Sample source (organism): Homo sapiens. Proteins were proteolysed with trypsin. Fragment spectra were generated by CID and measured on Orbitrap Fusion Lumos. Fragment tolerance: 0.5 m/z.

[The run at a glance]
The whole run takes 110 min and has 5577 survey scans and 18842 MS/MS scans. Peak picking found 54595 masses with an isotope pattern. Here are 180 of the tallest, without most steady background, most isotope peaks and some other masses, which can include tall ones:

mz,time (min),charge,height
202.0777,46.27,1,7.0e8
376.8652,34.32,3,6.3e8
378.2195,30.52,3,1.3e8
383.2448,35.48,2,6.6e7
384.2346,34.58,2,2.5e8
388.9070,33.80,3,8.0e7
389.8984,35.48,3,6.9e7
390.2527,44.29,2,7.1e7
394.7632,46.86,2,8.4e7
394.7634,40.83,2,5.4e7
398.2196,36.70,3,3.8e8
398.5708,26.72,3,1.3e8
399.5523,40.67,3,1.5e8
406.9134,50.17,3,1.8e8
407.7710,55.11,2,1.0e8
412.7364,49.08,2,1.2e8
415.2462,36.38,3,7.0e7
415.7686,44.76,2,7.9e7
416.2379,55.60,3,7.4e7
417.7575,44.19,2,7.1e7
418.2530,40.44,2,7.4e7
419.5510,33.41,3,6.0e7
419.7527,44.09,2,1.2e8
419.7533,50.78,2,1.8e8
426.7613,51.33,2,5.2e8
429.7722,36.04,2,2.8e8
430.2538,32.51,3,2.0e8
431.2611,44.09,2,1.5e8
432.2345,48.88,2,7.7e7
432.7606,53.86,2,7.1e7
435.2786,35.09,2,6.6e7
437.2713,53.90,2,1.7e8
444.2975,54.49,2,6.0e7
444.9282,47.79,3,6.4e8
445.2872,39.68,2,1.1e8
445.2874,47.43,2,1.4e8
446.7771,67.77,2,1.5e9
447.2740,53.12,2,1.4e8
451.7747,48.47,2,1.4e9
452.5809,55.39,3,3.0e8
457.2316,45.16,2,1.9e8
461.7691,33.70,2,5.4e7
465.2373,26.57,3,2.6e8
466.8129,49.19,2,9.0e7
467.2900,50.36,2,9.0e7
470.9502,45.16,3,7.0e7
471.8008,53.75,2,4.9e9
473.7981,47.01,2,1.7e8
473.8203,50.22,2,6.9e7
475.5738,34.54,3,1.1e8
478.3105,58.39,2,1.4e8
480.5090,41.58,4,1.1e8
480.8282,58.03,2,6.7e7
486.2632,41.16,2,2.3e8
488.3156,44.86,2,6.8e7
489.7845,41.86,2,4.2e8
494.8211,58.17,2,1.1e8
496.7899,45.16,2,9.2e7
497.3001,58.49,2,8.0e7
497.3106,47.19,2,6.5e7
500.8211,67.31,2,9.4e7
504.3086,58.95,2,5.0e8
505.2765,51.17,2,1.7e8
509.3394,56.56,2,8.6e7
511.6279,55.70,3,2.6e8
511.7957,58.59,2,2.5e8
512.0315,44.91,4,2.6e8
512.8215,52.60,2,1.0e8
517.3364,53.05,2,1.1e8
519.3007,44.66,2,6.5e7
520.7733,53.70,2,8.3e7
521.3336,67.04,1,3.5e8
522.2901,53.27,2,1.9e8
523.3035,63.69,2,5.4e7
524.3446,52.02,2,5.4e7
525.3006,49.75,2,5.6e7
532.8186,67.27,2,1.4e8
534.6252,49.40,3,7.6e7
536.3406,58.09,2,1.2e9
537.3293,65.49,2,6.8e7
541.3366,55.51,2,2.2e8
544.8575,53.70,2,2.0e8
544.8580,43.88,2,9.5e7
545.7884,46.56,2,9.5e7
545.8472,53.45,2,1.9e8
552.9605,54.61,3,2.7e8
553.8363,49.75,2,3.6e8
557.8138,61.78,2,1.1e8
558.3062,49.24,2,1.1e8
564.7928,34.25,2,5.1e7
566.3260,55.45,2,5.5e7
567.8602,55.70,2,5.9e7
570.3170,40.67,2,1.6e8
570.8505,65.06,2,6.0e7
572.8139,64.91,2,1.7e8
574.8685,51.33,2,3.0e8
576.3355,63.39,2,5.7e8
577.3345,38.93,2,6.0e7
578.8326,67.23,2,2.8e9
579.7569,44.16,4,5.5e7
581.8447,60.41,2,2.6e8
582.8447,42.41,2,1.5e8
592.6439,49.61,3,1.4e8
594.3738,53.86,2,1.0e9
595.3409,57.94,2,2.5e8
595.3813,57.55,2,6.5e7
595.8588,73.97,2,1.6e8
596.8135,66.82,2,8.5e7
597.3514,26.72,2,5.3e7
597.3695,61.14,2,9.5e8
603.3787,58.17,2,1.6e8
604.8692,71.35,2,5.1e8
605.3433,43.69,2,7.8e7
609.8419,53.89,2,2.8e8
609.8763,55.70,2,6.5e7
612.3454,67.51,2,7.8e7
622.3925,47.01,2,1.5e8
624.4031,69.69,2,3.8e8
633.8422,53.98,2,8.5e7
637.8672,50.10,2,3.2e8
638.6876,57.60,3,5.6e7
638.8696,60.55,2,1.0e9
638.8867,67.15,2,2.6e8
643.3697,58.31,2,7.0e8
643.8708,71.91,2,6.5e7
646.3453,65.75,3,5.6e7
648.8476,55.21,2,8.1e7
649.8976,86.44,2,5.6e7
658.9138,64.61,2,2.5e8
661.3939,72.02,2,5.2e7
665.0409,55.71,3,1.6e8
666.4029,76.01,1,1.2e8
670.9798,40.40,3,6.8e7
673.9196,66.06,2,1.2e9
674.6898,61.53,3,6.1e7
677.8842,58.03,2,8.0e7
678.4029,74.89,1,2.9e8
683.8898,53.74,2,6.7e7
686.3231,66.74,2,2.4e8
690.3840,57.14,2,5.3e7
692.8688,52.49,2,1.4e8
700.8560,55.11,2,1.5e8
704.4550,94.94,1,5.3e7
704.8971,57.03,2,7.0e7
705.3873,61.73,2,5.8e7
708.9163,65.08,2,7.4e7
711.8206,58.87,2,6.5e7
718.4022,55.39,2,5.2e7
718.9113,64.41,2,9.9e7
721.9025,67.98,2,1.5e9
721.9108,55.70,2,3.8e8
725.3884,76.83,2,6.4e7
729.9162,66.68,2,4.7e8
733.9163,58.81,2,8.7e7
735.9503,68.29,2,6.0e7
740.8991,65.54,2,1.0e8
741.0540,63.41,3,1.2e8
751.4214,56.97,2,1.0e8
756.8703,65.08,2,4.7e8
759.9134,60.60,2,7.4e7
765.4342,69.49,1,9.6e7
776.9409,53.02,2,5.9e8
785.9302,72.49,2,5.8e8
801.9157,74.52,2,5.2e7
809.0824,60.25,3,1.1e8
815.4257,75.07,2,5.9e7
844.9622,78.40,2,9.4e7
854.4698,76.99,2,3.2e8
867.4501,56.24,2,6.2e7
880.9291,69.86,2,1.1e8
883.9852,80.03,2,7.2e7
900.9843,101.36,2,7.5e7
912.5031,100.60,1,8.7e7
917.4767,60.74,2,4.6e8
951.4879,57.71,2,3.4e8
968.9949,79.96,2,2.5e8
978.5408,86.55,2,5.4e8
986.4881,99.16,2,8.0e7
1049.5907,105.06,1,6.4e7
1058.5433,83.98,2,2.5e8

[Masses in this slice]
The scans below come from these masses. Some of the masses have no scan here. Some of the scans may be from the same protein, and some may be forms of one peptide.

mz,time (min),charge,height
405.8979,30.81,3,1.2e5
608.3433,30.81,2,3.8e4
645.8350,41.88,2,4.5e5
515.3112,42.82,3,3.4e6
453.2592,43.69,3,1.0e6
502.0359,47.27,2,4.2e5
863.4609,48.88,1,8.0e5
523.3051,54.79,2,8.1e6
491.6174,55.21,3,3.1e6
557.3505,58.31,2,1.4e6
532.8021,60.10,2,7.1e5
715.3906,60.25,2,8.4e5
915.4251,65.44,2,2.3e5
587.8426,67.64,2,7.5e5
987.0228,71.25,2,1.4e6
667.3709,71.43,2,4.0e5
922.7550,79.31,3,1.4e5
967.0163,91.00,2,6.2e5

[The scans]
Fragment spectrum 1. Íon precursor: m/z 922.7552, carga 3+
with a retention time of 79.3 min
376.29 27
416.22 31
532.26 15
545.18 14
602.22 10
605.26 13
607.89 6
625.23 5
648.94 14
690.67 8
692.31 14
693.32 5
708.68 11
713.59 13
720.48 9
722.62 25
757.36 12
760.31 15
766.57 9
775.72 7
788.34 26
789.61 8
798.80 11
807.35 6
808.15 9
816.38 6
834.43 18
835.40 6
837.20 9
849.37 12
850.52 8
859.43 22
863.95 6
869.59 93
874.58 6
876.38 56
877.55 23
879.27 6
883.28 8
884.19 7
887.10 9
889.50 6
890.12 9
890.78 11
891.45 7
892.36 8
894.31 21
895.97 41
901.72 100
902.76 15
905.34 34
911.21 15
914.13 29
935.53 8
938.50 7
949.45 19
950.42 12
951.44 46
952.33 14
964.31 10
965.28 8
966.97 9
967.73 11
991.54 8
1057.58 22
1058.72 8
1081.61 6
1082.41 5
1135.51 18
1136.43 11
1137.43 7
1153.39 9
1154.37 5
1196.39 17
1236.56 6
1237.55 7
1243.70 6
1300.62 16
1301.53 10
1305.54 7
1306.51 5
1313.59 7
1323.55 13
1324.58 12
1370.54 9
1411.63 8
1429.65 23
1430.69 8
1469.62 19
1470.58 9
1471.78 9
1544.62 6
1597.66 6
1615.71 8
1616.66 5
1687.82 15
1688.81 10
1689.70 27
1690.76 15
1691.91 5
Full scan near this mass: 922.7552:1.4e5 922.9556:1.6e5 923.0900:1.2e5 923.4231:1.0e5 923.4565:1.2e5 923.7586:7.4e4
Best match: [TMT6plex]-FFTSHN[Deamidated]GM[Oxidation]QFSTWDNDNDK[TMT6plex]
Estimated confidence: 0.85
Protein: Fibrinogen gamma chain (FGG, P02679)
Peak labels:
- y1, 376.29
- y3, 605.26
- b3, 625.23
- b9²⁺, 648.94
- y4, 720.48
- b10²⁺, 722.62
- b12-H2O²⁺, 807.35
- y5, 834.43
- y5 isotope, 835.40
- b5, 849.37
- b5 isotope, 850.52
- y13²⁺, 901.72
- y6, 949.45
- y6 isotope, 950.42
- b6, 964.31
- b14²⁺, 966.97
- b16²⁺, 1081.61
- y7, 1135.51
- y7 isotope, 1136.43
- b18²⁺, 1196.39
- y8, 1236.56
- y9-H2O, 1305.54
- y9-H2O isotope, 1306.51
- y9, 1323.55
- y9 isotope, 1324.58

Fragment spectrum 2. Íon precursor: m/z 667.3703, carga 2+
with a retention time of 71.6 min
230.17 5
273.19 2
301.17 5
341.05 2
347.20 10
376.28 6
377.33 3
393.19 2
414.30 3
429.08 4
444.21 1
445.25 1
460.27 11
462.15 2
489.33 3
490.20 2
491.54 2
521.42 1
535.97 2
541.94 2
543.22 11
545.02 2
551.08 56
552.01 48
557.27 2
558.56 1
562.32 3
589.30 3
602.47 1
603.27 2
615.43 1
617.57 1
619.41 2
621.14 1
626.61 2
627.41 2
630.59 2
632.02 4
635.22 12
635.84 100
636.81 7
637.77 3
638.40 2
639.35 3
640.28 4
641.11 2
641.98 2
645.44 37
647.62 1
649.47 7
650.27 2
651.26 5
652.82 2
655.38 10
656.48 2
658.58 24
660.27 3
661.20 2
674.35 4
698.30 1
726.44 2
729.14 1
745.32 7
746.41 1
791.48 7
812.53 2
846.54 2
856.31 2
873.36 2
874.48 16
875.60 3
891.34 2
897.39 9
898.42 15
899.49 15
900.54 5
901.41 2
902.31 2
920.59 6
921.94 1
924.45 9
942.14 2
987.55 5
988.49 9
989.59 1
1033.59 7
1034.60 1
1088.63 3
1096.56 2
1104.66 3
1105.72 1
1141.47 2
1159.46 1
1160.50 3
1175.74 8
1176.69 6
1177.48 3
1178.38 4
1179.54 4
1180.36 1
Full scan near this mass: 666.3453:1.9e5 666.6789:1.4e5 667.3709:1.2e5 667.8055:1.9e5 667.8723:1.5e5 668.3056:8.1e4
Best match: [TMT6plex]-ALEMAELTAR
Estimated confidence: 0.99
Protein: Moesin (MSN, P26038)
Peak labels:
- b1, 301.17
- y3, 347.20
- b2, 414.30
- y4, 460.27
- b3, 543.22
- y5, 589.30
- precursor-H2O²⁺, 658.58
- y6, 660.27
- b4, 674.35
- b5, 745.32
- b5 isotope, 746.41
- y7, 791.48
- b6, 874.48
- b6 isotope, 875.60
- y8, 920.59
- b7, 987.55
- y9, 1033.59
- y9 isotope, 1034.60
- b8, 1088.63

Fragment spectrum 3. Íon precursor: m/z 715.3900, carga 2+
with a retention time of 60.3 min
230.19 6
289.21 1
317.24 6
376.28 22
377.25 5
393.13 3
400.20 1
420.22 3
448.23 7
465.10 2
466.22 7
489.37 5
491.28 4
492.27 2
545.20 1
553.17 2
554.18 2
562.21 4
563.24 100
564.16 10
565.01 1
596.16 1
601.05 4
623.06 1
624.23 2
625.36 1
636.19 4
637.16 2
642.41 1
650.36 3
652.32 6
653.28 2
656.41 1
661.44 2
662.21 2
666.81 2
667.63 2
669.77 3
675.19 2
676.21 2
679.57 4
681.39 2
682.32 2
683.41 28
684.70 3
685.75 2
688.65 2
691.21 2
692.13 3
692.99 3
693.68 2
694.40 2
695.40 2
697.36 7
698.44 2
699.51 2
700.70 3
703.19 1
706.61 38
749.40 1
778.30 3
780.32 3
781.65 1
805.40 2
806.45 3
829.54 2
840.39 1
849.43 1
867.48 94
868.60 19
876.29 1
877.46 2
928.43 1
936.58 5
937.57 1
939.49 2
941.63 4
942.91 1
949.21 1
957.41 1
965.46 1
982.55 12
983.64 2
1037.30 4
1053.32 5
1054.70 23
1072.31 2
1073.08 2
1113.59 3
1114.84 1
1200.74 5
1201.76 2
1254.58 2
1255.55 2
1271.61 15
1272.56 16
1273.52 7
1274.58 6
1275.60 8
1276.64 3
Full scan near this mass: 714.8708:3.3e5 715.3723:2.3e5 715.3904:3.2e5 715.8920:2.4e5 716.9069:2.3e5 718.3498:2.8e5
Best match: [TMT6plex]-SMN[Deamidated]SQYLK[TMT6plex]
Estimated confidence: 0.98
Protein: Lysosomal protective protein (CTSA, P10619)
Peak labels:
- b1, 317.24
- y1, 376.28
- y1 isotope, 377.25
- a2, 420.22
- b2, 448.23
- y2, 489.37
- b3, 563.24
- b3 isotope, 564.16
- b4, 650.36
- y3, 652.32
- y3 isotope, 653.28
- precursor-H2O²⁺, 706.61
- b5, 778.30
- y5, 867.48
- y5 isotope, 868.60
- y6, 982.55
- y6 isotope, 983.64
- b7, 1054.70
- y7, 1113.59

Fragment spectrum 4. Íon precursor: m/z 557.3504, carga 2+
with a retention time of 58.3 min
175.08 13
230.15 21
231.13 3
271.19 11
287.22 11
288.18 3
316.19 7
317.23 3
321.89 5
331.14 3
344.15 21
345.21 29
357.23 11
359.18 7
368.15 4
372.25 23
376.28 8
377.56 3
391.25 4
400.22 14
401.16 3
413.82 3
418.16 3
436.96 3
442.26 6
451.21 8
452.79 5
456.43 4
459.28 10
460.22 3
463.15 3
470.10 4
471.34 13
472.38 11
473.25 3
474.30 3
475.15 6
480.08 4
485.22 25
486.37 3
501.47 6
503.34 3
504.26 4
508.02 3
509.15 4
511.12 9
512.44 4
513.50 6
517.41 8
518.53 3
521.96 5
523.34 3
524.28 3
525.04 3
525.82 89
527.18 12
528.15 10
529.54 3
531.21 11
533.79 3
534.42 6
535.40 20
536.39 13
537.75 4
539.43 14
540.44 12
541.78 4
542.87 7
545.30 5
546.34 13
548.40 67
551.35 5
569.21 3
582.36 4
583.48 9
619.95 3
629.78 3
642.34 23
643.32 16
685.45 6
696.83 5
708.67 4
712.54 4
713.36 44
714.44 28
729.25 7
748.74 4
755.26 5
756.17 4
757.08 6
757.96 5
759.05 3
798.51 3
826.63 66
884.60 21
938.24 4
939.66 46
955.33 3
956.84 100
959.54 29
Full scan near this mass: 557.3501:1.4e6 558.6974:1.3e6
Best match: [TMT6plex]-GLAGNAILR
Estimated confidence: 0.99
Protein: Neutrophil gelatinase-associated lipocalin (LCN2, P80188)
Peak labels:
- y1, 175.08
- y2-NH3, 271.19
- b1, 287.22
- y2, 288.18
- a2, 372.25
- b2, 400.22
- b3, 471.34
- precursor-H2O²⁺, 548.40
- b5, 642.34
- y6, 643.32
- b6, 713.36
- y7, 714.44
- b7, 826.63
- b8, 939.66

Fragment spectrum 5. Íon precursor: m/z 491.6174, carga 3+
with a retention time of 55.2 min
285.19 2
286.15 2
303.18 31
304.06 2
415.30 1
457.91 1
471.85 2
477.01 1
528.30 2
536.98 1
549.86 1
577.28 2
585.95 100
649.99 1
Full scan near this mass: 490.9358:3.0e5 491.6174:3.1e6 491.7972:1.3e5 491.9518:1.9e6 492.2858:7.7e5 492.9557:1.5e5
Best match: [TMT6plex]-RDTINLLDQR
Estimated confidence: 0.99
Protein: Golgi membrane protein 1 (GOLM1, Q8NBJ4)
Peak labels:
- y2-NH3, 286.15
- y2, 303.18
- b8²⁺, 585.95

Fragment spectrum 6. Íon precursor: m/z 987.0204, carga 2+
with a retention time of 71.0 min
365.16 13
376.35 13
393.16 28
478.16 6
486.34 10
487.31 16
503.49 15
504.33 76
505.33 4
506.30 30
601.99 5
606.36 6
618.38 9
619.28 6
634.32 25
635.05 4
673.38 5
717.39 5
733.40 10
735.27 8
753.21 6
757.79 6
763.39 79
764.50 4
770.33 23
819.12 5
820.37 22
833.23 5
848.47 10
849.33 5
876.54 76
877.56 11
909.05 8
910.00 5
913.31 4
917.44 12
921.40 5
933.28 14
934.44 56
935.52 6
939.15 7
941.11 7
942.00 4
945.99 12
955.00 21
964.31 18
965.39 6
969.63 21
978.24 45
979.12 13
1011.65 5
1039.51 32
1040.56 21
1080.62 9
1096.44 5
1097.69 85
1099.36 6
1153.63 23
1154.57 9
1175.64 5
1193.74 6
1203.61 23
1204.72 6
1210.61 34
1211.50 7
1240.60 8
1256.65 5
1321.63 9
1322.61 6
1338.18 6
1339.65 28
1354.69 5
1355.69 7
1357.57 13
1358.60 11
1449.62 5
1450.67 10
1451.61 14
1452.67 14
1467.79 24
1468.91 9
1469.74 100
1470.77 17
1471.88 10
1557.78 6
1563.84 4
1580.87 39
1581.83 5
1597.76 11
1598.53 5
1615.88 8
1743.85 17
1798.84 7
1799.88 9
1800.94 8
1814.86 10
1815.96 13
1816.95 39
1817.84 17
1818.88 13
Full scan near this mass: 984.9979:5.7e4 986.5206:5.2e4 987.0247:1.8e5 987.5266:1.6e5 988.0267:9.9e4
Best match: [TMT6plex]-YLQEIYNSNN[Deamidated]QK[TMT6plex]
Estimated confidence: 0.98
Protein: Fibrinogen gamma chain (FGG, P02679)
Peak labels:
- a1, 365.16
- y1, 376.35
- b1, 393.16
- a2, 478.16
- y2-H2O, 486.34
- y2-NH3, 487.31
- y2, 504.33
- y2 isotope, 505.33
- b2, 506.30
- a3, 606.36
- b3, 634.32
- y4, 733.40
- b4, 763.39
- b4 isotope, 764.50
- y5, 820.37
- a5, 848.47
- b5, 876.54
- b5 isotope, 877.56
- y6-NH3, 917.44
- y6, 934.44
- y6 isotope, 935.52
- precursor-H2O²⁺, 978.24
- a6, 1011.65
- b6, 1039.51
- b6 isotope, 1040.56
- y7, 1097.69
- b7, 1153.63
- b7 isotope, 1154.57
- y8, 1210.61
- y8 isotope, 1211.50
- b8, 1240.60
- y9-H2O, 1321.63
- y9, 1339.65
- b9, 1354.69
- y10-H2O, 1449.62
- y10-NH3, 1450.67
- b10-H2O, 1451.61
- b10-NH3, 1452.67
- y10, 1467.79
- y10 isotope, 1468.91
- b10, 1469.74
- b10 isotope, 1470.77
- y11-NH3, 1563.84
- y11, 1580.87
- y11 isotope, 1581.83
- b11, 1597.76

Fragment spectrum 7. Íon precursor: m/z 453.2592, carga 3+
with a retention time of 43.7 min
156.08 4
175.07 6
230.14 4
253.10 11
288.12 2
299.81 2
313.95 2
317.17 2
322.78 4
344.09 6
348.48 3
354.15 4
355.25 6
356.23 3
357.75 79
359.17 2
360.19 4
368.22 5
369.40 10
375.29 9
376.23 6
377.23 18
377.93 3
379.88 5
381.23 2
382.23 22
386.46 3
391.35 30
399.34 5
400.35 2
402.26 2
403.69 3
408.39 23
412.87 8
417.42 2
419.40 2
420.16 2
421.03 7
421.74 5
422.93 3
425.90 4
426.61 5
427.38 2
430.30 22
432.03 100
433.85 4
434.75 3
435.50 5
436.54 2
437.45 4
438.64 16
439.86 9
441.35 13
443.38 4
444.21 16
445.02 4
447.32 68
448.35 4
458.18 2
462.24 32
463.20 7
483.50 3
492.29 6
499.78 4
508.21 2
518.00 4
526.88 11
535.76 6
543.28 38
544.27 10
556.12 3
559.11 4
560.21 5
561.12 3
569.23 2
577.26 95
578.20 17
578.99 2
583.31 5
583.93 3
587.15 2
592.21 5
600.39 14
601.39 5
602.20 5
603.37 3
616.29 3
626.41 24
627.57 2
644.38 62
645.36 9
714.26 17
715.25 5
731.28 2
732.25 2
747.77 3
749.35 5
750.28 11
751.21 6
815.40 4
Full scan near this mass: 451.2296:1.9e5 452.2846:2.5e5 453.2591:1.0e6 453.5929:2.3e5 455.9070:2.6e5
Best match: [TMT6plex]-SILTHDSSIR
Estimated confidence: 0.99
Protein: Fibrinogen gamma chain (FGG, P02679)
Peak labels:
- y1, 175.07
- y2, 288.12
- b1, 317.17
- y6²⁺, 357.75
- y3, 375.29
- b5-H2O²⁺, 382.23
- b5²⁺, 391.35
- a2, 402.26
- y7²⁺, 408.39
- b2, 430.30
- y4-H2O, 444.21
- y4-H2O isotope, 445.02
- precursor-H2O³⁺, 447.32
- y4, 462.24
- y4 isotope, 463.20
- b8-H2O²⁺, 526.88
- b3, 543.28
- b3 isotope, 544.27
- y5, 577.26
- y5 isotope, 578.20
- b4-H2O, 626.41
- b4-H2O isotope, 627.57
- b4, 644.38
- b4 isotope, 645.36
- y6, 714.26
- y6 isotope, 715.25
- y7, 815.40

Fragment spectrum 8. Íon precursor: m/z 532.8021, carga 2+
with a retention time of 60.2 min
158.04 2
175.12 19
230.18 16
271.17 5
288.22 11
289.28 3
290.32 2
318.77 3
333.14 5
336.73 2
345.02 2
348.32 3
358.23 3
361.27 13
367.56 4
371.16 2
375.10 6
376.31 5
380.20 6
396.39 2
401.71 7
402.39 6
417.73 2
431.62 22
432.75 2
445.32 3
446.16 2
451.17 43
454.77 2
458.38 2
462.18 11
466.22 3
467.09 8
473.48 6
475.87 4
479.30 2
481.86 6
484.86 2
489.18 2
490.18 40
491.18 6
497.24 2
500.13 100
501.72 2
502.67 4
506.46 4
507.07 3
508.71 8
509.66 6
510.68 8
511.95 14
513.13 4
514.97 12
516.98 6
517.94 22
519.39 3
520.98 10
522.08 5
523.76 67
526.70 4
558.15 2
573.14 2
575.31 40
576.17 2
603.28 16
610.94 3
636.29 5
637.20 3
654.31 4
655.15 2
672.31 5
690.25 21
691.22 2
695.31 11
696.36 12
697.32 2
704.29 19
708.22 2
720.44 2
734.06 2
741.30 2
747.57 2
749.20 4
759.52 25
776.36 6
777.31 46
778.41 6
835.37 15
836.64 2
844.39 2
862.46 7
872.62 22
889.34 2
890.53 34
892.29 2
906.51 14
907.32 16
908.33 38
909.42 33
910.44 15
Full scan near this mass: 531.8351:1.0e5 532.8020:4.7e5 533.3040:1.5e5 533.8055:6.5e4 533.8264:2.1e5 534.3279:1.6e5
Best match: [TMT6plex]-MELSSLR
Estimated confidence: 0.99
Protein: Immunoglobulin heavy variable 1-3 (IGHV1-3, A0A0C4DH29) (or a close relative)
Peak labels:
- y1-NH3, 158.04
- y1, 175.12
- y2-NH3, 271.17
- y2, 288.22
- a1, 333.14
- b1, 361.27
- y3, 375.10
- y4 or a2, 462.18
- b2, 490.18
- b2 isotope, 491.18
- precursor-H2O²⁺, 523.76
- y5, 575.31
- y5 isotope, 576.17
- b3, 603.28
- b4-H2O, 672.31
- b4, 690.25
- b4 isotope, 691.22
- y6, 704.29
- b5, 777.31
- b5 isotope, 778.41
- b6, 890.53

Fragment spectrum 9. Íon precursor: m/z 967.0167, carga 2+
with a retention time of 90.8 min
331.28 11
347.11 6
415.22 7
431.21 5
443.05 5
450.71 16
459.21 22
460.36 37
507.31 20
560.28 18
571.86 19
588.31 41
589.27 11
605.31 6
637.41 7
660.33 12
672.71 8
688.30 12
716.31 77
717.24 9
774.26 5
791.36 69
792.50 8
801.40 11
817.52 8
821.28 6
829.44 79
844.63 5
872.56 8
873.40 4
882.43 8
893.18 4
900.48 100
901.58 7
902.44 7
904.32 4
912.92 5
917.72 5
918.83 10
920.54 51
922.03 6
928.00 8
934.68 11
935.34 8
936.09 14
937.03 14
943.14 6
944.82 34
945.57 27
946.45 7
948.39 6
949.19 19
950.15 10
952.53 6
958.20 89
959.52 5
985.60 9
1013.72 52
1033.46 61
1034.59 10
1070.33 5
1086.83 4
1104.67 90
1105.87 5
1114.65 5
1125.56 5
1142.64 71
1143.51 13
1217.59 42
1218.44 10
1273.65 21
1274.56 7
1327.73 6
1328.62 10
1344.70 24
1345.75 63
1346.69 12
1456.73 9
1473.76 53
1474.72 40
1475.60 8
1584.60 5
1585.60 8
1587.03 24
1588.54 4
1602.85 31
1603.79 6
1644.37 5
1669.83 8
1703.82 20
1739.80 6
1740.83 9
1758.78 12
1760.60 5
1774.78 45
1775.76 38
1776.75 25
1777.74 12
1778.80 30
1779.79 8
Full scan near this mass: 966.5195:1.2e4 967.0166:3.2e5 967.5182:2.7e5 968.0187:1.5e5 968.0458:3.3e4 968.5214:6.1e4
Compared with scan 2, this peptide measures about 599.29 Da heavier. Recurring here: that scan's y3, y4, y6, y7, y8 and y9. Shifted by that mass: scan 2's b1 to 900.48 (b6 here), b2 to 1013.72 (b7 here), b3 to 1142.64 (b8 here), b4 to 1273.65 (b9 here), b5 to 1344.70 (b10 here).
Best match: [TMT6plex]-TQEQLALEMAELTAR
Estimated confidence: 0.99
Protein: Moesin (MSN, P26038)
Peak labels:
- b1, 331.28
- y3, 347.11
- a2, 431.21
- b2, 459.21
- y4, 460.36
- a3, 560.28
- b3, 588.31
- y6, 660.33
- a4, 688.30
- b4, 716.31
- b4 isotope, 717.24
- y7, 791.36
- y7 isotope, 792.50
- a5, 801.40
- b5, 829.44
- a6, 872.56
- b6-H2O, 882.43
- b6, 900.48
- b6 isotope, 901.58
- y8, 920.54
- precursor-H2O²⁺, 958.20
- a7, 985.60
- b7, 1013.72
- y9, 1033.46
- y9 isotope, 1034.59
- y10, 1104.67
- y10 isotope, 1105.87
- a8, 1114.65
- b8-NH3, 1125.56
- b8, 1142.64
- b8 isotope, 1143.51
- y11, 1217.59
- y11 isotope, 1218.44
- b9, 1273.65
- b9 isotope, 1274.56
- y12-NH3, 1328.62
- b10, 1344.70
- y12, 1345.75
- y12 isotope, 1346.69
- b11-NH3 or y13-H2O, 1456.73
- b11, 1473.76
- y13, 1474.72
- y13 isotope, 1475.60
- y14, 1602.85
- y14 isotope, 1603.79
- b13-H2O, 1669.83
- b14-H2O, 1740.83
- b14, 1758.78

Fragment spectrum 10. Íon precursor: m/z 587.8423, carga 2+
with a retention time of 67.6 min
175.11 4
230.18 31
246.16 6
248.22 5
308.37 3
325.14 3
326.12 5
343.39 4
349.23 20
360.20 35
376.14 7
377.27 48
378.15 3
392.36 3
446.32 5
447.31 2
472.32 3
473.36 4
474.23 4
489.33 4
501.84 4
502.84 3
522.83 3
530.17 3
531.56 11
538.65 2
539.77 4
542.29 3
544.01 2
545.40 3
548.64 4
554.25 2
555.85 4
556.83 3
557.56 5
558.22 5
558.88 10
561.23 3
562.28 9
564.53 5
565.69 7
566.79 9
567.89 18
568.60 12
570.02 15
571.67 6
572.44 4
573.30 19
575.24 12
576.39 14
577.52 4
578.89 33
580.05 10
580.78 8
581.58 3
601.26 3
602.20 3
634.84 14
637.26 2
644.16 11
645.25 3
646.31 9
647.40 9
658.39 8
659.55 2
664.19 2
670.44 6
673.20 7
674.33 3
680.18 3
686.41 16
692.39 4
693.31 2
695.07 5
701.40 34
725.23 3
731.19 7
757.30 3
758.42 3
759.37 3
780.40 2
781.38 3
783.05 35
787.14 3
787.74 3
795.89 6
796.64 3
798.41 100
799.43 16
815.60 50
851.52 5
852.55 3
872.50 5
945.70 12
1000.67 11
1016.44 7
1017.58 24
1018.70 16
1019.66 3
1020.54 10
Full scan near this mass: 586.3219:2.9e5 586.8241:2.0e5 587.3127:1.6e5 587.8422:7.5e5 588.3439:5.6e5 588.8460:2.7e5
Best match: [TMT6plex]-FPVLEGQR
Estimated confidence: 0.99
Protein: Sulfhydryl oxidase 1 (QSOX1, O00391)
Peak labels:
- y1, 175.11
- a1, 349.23
- y3, 360.20
- b1, 377.27
- b1 isotope, 378.15
- a2, 446.32
- b2, 474.23
- y4, 489.33
- a3, 545.40
- b3, 573.30
- precursor-H2O²⁺, 578.89
- b4, 686.41
- y6, 701.40
- y7-H2O, 780.40
- y7-NH3, 781.38
- y7, 798.41
- y7 isotope, 799.43
- b5, 815.60
- b6, 872.50
- b7, 1000.67

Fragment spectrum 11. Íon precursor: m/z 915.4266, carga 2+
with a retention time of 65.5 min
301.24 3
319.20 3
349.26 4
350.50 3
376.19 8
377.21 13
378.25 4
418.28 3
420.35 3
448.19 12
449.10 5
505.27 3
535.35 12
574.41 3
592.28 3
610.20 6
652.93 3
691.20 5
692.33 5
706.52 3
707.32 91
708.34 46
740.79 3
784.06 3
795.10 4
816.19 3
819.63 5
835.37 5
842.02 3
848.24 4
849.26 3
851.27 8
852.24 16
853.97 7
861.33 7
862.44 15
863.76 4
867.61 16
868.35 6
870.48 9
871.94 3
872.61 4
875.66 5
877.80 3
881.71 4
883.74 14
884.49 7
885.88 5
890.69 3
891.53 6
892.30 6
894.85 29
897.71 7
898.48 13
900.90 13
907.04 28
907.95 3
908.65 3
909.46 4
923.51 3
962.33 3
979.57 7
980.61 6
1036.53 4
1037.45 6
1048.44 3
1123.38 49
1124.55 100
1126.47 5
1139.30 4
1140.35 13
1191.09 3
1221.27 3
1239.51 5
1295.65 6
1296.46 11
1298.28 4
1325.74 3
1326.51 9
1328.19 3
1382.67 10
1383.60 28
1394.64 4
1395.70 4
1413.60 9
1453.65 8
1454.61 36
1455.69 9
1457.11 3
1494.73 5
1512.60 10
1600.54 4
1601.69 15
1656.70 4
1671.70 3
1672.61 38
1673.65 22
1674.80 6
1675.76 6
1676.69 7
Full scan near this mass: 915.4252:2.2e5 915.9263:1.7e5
Best match: [TMT6plex]-FASGDSGAGC[Carbamidomethyl]WSVSGR
Estimated confidence: 0.99
Protein: Tripeptidyl-peptidase 1 (TPP1, O14773)
Peak labels:
- y3, 319.20
- a1, 349.26
- b1, 377.21
- b1 isotope, 378.25
- y4, 418.28
- a2, 420.35
- b2, 448.19
- b2 isotope, 449.10
- y5, 505.27
- b3, 535.35
- b4-H2O, 574.41
- b4, 592.28
- y6, 691.20
- b5, 707.32
- b5 isotope, 708.34
- y10, 1036.53
- y11, 1123.38
- y13, 1295.65
- b11, 1325.74
- y14, 1382.67
- b12-H2O, 1394.64
- y15, 1453.65

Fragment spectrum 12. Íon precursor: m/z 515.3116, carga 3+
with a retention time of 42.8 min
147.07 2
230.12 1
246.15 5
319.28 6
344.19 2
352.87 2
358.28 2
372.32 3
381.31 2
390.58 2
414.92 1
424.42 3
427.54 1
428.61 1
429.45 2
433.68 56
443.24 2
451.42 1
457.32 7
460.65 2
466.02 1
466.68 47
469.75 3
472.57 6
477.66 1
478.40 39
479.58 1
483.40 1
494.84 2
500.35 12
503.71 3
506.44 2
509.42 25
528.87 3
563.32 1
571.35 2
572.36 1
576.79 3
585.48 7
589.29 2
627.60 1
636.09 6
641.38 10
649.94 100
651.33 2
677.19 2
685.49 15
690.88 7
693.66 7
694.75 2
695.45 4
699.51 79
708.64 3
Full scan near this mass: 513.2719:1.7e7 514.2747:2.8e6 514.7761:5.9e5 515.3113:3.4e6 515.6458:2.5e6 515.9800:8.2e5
Best match: [TMT6plex]-RK[TMT6plex]PDTIEVQ
Estimated confidence: 0.99
Protein: Moesin (MSN, P26038) (or a close relative)
Peak labels:
- y1, 147.07
- y2, 246.15
- b2²⁺, 372.32
- b7³⁺, 433.68
- b8³⁺, 466.68
- b4²⁺, 478.40
- precursor-H2O³⁺, 509.42
- b5²⁺, 528.87
- b6²⁺, 585.48
- b7-NH3²⁺ or b7-H2O²⁺, 641.38
- b7²⁺, 649.94
- b8²⁺, 699.51

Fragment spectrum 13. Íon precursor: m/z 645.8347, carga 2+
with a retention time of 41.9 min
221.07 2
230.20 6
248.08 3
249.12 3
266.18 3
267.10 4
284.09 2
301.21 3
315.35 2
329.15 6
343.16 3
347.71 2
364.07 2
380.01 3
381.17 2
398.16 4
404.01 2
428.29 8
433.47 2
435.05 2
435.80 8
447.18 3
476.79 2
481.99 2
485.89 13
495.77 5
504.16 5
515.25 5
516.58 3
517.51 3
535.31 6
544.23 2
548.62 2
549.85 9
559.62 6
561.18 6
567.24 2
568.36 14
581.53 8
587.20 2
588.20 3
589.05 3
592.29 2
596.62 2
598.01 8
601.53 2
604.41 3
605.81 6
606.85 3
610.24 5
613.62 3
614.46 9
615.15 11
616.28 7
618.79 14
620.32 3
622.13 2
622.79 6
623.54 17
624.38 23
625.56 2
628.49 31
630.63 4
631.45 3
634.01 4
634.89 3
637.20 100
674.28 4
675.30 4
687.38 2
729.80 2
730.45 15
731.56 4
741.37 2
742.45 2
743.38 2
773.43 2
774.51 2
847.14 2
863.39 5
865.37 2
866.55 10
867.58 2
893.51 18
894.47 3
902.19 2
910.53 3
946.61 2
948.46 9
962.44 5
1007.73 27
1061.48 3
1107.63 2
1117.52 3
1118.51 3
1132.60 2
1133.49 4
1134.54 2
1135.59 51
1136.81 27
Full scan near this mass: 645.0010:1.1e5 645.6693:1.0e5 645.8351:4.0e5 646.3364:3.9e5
Best match: [TMT6plex]-VVSTNYNQH
Estimated confidence: 0.99
Protein: Neutrophil gelatinase-associated lipocalin (LCN2, P80188)
Peak labels:
- y2-NH3, 267.10
- a1, 301.21
- b1, 329.15
- y3, 398.16
- b2, 428.29
- b3, 515.25
- y4-NH3, 544.23
- y4, 561.18
- precursor-H2O²⁺, 637.20
- b5, 730.45
- b5 isotope, 731.56
- y7, 863.39
- b6, 893.51
- b6 isotope, 894.47
- y8, 962.44
- b7, 1007.73
- a8, 1107.63
- b8-H2O, 1117.52
- b8, 1135.59

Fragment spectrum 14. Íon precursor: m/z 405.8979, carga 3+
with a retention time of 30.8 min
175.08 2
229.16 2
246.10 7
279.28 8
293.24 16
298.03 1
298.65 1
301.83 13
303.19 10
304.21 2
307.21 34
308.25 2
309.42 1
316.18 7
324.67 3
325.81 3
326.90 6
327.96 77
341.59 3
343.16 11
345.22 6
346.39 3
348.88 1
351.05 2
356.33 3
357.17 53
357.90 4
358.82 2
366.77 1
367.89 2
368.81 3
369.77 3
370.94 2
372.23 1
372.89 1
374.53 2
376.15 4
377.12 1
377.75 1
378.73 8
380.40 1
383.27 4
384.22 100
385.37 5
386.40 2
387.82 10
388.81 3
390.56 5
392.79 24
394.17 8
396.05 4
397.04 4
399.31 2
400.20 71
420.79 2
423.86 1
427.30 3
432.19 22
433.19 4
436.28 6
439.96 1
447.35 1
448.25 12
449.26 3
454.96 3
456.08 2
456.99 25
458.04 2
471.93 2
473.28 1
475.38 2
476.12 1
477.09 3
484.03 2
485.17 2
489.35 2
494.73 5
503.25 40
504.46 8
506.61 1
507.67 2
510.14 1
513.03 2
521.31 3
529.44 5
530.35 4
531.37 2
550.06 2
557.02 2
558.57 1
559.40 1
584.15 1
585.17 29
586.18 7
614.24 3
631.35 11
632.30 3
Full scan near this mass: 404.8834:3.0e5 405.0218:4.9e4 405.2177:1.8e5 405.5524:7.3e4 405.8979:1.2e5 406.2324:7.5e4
Best match: [TMT6plex]-FAHQASVAR
Estimated confidence: 0.99
Protein: Tripeptidyl-peptidase 1 (TPP1, O14773)
Peak labels:
- y2, 246.10
- b3²⁺, 293.24
- y6²⁺, 316.18
- y3, 345.22
- b4²⁺, 357.17
- b5²⁺, 392.79
- precursor-H2O³⁺, 400.20
- y4, 432.19
- y4 isotope, 433.19
- b2, 448.25
- b2 isotope, 449.26
- y5, 503.25
- b3, 585.17
- b3 isotope, 586.18
- y6, 631.35
- y6 isotope, 632.30

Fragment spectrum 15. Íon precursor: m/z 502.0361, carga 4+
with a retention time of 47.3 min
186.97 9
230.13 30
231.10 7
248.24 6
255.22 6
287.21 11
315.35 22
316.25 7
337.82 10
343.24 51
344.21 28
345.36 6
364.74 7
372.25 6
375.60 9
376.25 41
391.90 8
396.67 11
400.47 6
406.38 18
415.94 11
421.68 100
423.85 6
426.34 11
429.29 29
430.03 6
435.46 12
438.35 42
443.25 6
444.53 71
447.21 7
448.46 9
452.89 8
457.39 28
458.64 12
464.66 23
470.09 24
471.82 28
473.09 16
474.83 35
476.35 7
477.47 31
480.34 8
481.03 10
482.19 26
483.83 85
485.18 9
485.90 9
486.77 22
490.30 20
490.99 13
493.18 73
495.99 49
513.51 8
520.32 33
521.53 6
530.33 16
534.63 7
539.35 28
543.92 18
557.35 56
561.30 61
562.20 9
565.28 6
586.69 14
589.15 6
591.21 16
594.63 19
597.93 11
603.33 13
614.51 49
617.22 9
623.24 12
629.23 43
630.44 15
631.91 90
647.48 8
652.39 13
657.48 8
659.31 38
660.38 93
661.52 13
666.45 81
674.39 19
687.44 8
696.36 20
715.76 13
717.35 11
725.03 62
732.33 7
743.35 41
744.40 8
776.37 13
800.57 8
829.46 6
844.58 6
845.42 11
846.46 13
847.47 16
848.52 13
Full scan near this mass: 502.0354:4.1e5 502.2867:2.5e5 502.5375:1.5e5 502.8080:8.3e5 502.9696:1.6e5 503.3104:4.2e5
Best match: [TMT6plex]-LTIGEGQQ[Deamidated]HHLGGAK[TMT6plex]
Estimated confidence: 0.90
Other possibilities: [TMT6plex]-LTIGEGQ[Deamidated]QHHLGGAK[TMT6plex] (0.05)
Same sequence; the site is what is uncertain.
Protein: Fibrinogen gamma chain (FGG, P02679)
Peak labels (best match):
- b1, 343.24
- y1, 376.25
- y10³⁺, 421.68
- y2-H2O, 429.29
- y2, 447.21
- b7²⁺ or y11³⁺, 464.66
- y7²⁺, 474.83
- y12³⁺, 483.83
- b8-H2O²⁺ or b13³⁺, 520.32
- y8²⁺ or b3-H2O, 539.35
- b3, 557.35
- y4, 561.30
- y4 isotope, 562.20
- b9²⁺, 597.93
- y9²⁺, 603.33
- b4, 614.51
- y10²⁺, 631.91
- b10²⁺, 666.45
- y5, 674.39
- y11²⁺, 696.36
- y12²⁺, 725.03
- b5, 743.35
- b5 isotope, 744.40
- b6, 800.57

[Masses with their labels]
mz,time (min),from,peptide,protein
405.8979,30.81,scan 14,[TMT6plex]-FAHQASVAR,TPP1
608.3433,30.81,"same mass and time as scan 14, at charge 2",[TMT6plex]-FAHQASVAR,TPP1
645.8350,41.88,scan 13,[TMT6plex]-VVSTNYNQH,LCN2
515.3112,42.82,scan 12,[TMT6plex]-RK[TMT6plex]PDTIEVQ,MSN (or a close relative)
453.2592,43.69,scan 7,[TMT6plex]-SILTHDSSIR,FGG
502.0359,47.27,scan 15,[TMT6plex]-LTIGEGQQ[Deamidated]HHLGGAK[TMT6plex] (site uncertain),FGG
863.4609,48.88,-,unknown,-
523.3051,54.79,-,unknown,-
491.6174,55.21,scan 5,[TMT6plex]-RDTINLLDQR,GOLM1
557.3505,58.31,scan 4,[TMT6plex]-GLAGNAILR,LCN2
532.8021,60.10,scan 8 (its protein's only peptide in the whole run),[TMT6plex]-MELSSLR,IGHV1-3 (or a close relative) (rests on one peptide)
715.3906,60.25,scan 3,[TMT6plex]-SMN[Deamidated]SQYLK[TMT6plex],CTSA
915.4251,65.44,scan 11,[TMT6plex]-FASGDSGAGC[Carbamidomethyl]WSVSGR,TPP1
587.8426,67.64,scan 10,[TMT6plex]-FPVLEGQR,QSOX1
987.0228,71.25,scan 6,[TMT6plex]-YLQEIYNSNN[Deamidated]QK[TMT6plex],FGG
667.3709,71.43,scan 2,[TMT6plex]-ALEMAELTAR,MSN
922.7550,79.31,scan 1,[TMT6plex]-FFTSHN[Deamidated]GM[Oxidation]QFSTWDNDNDK[TMT6plex],FGG
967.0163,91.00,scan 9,[TMT6plex]-TQEQLALEMAELTAR,MSN

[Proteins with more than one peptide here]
- Scans 1, 6, 7 and 15: 4 peptides of Fibrinogen gamma chain (FGG, P02679). These scans cover residues 125-146, 329-347 and 418-432 of its 453 residues.
- Scans 2, 9 and 12: 3 peptides of Moesin (MSN, P26038). These scans cover residues 295-303 and 413-427 of its 577 residues. 1 of the peptides could also come from a close relative.
- Scans 4 and 13: 2 peptides of Neutrophil gelatinase-associated lipocalin (LCN2, P80188). These scans cover residues 55-63 and 130-138 of its 198 residues.
- Scans 11 and 14: 2 peptides of Tripeptidyl-peptidase 1 (TPP1, O14773). These scans cover residues 251-259 and 356-371 of its 563 residues.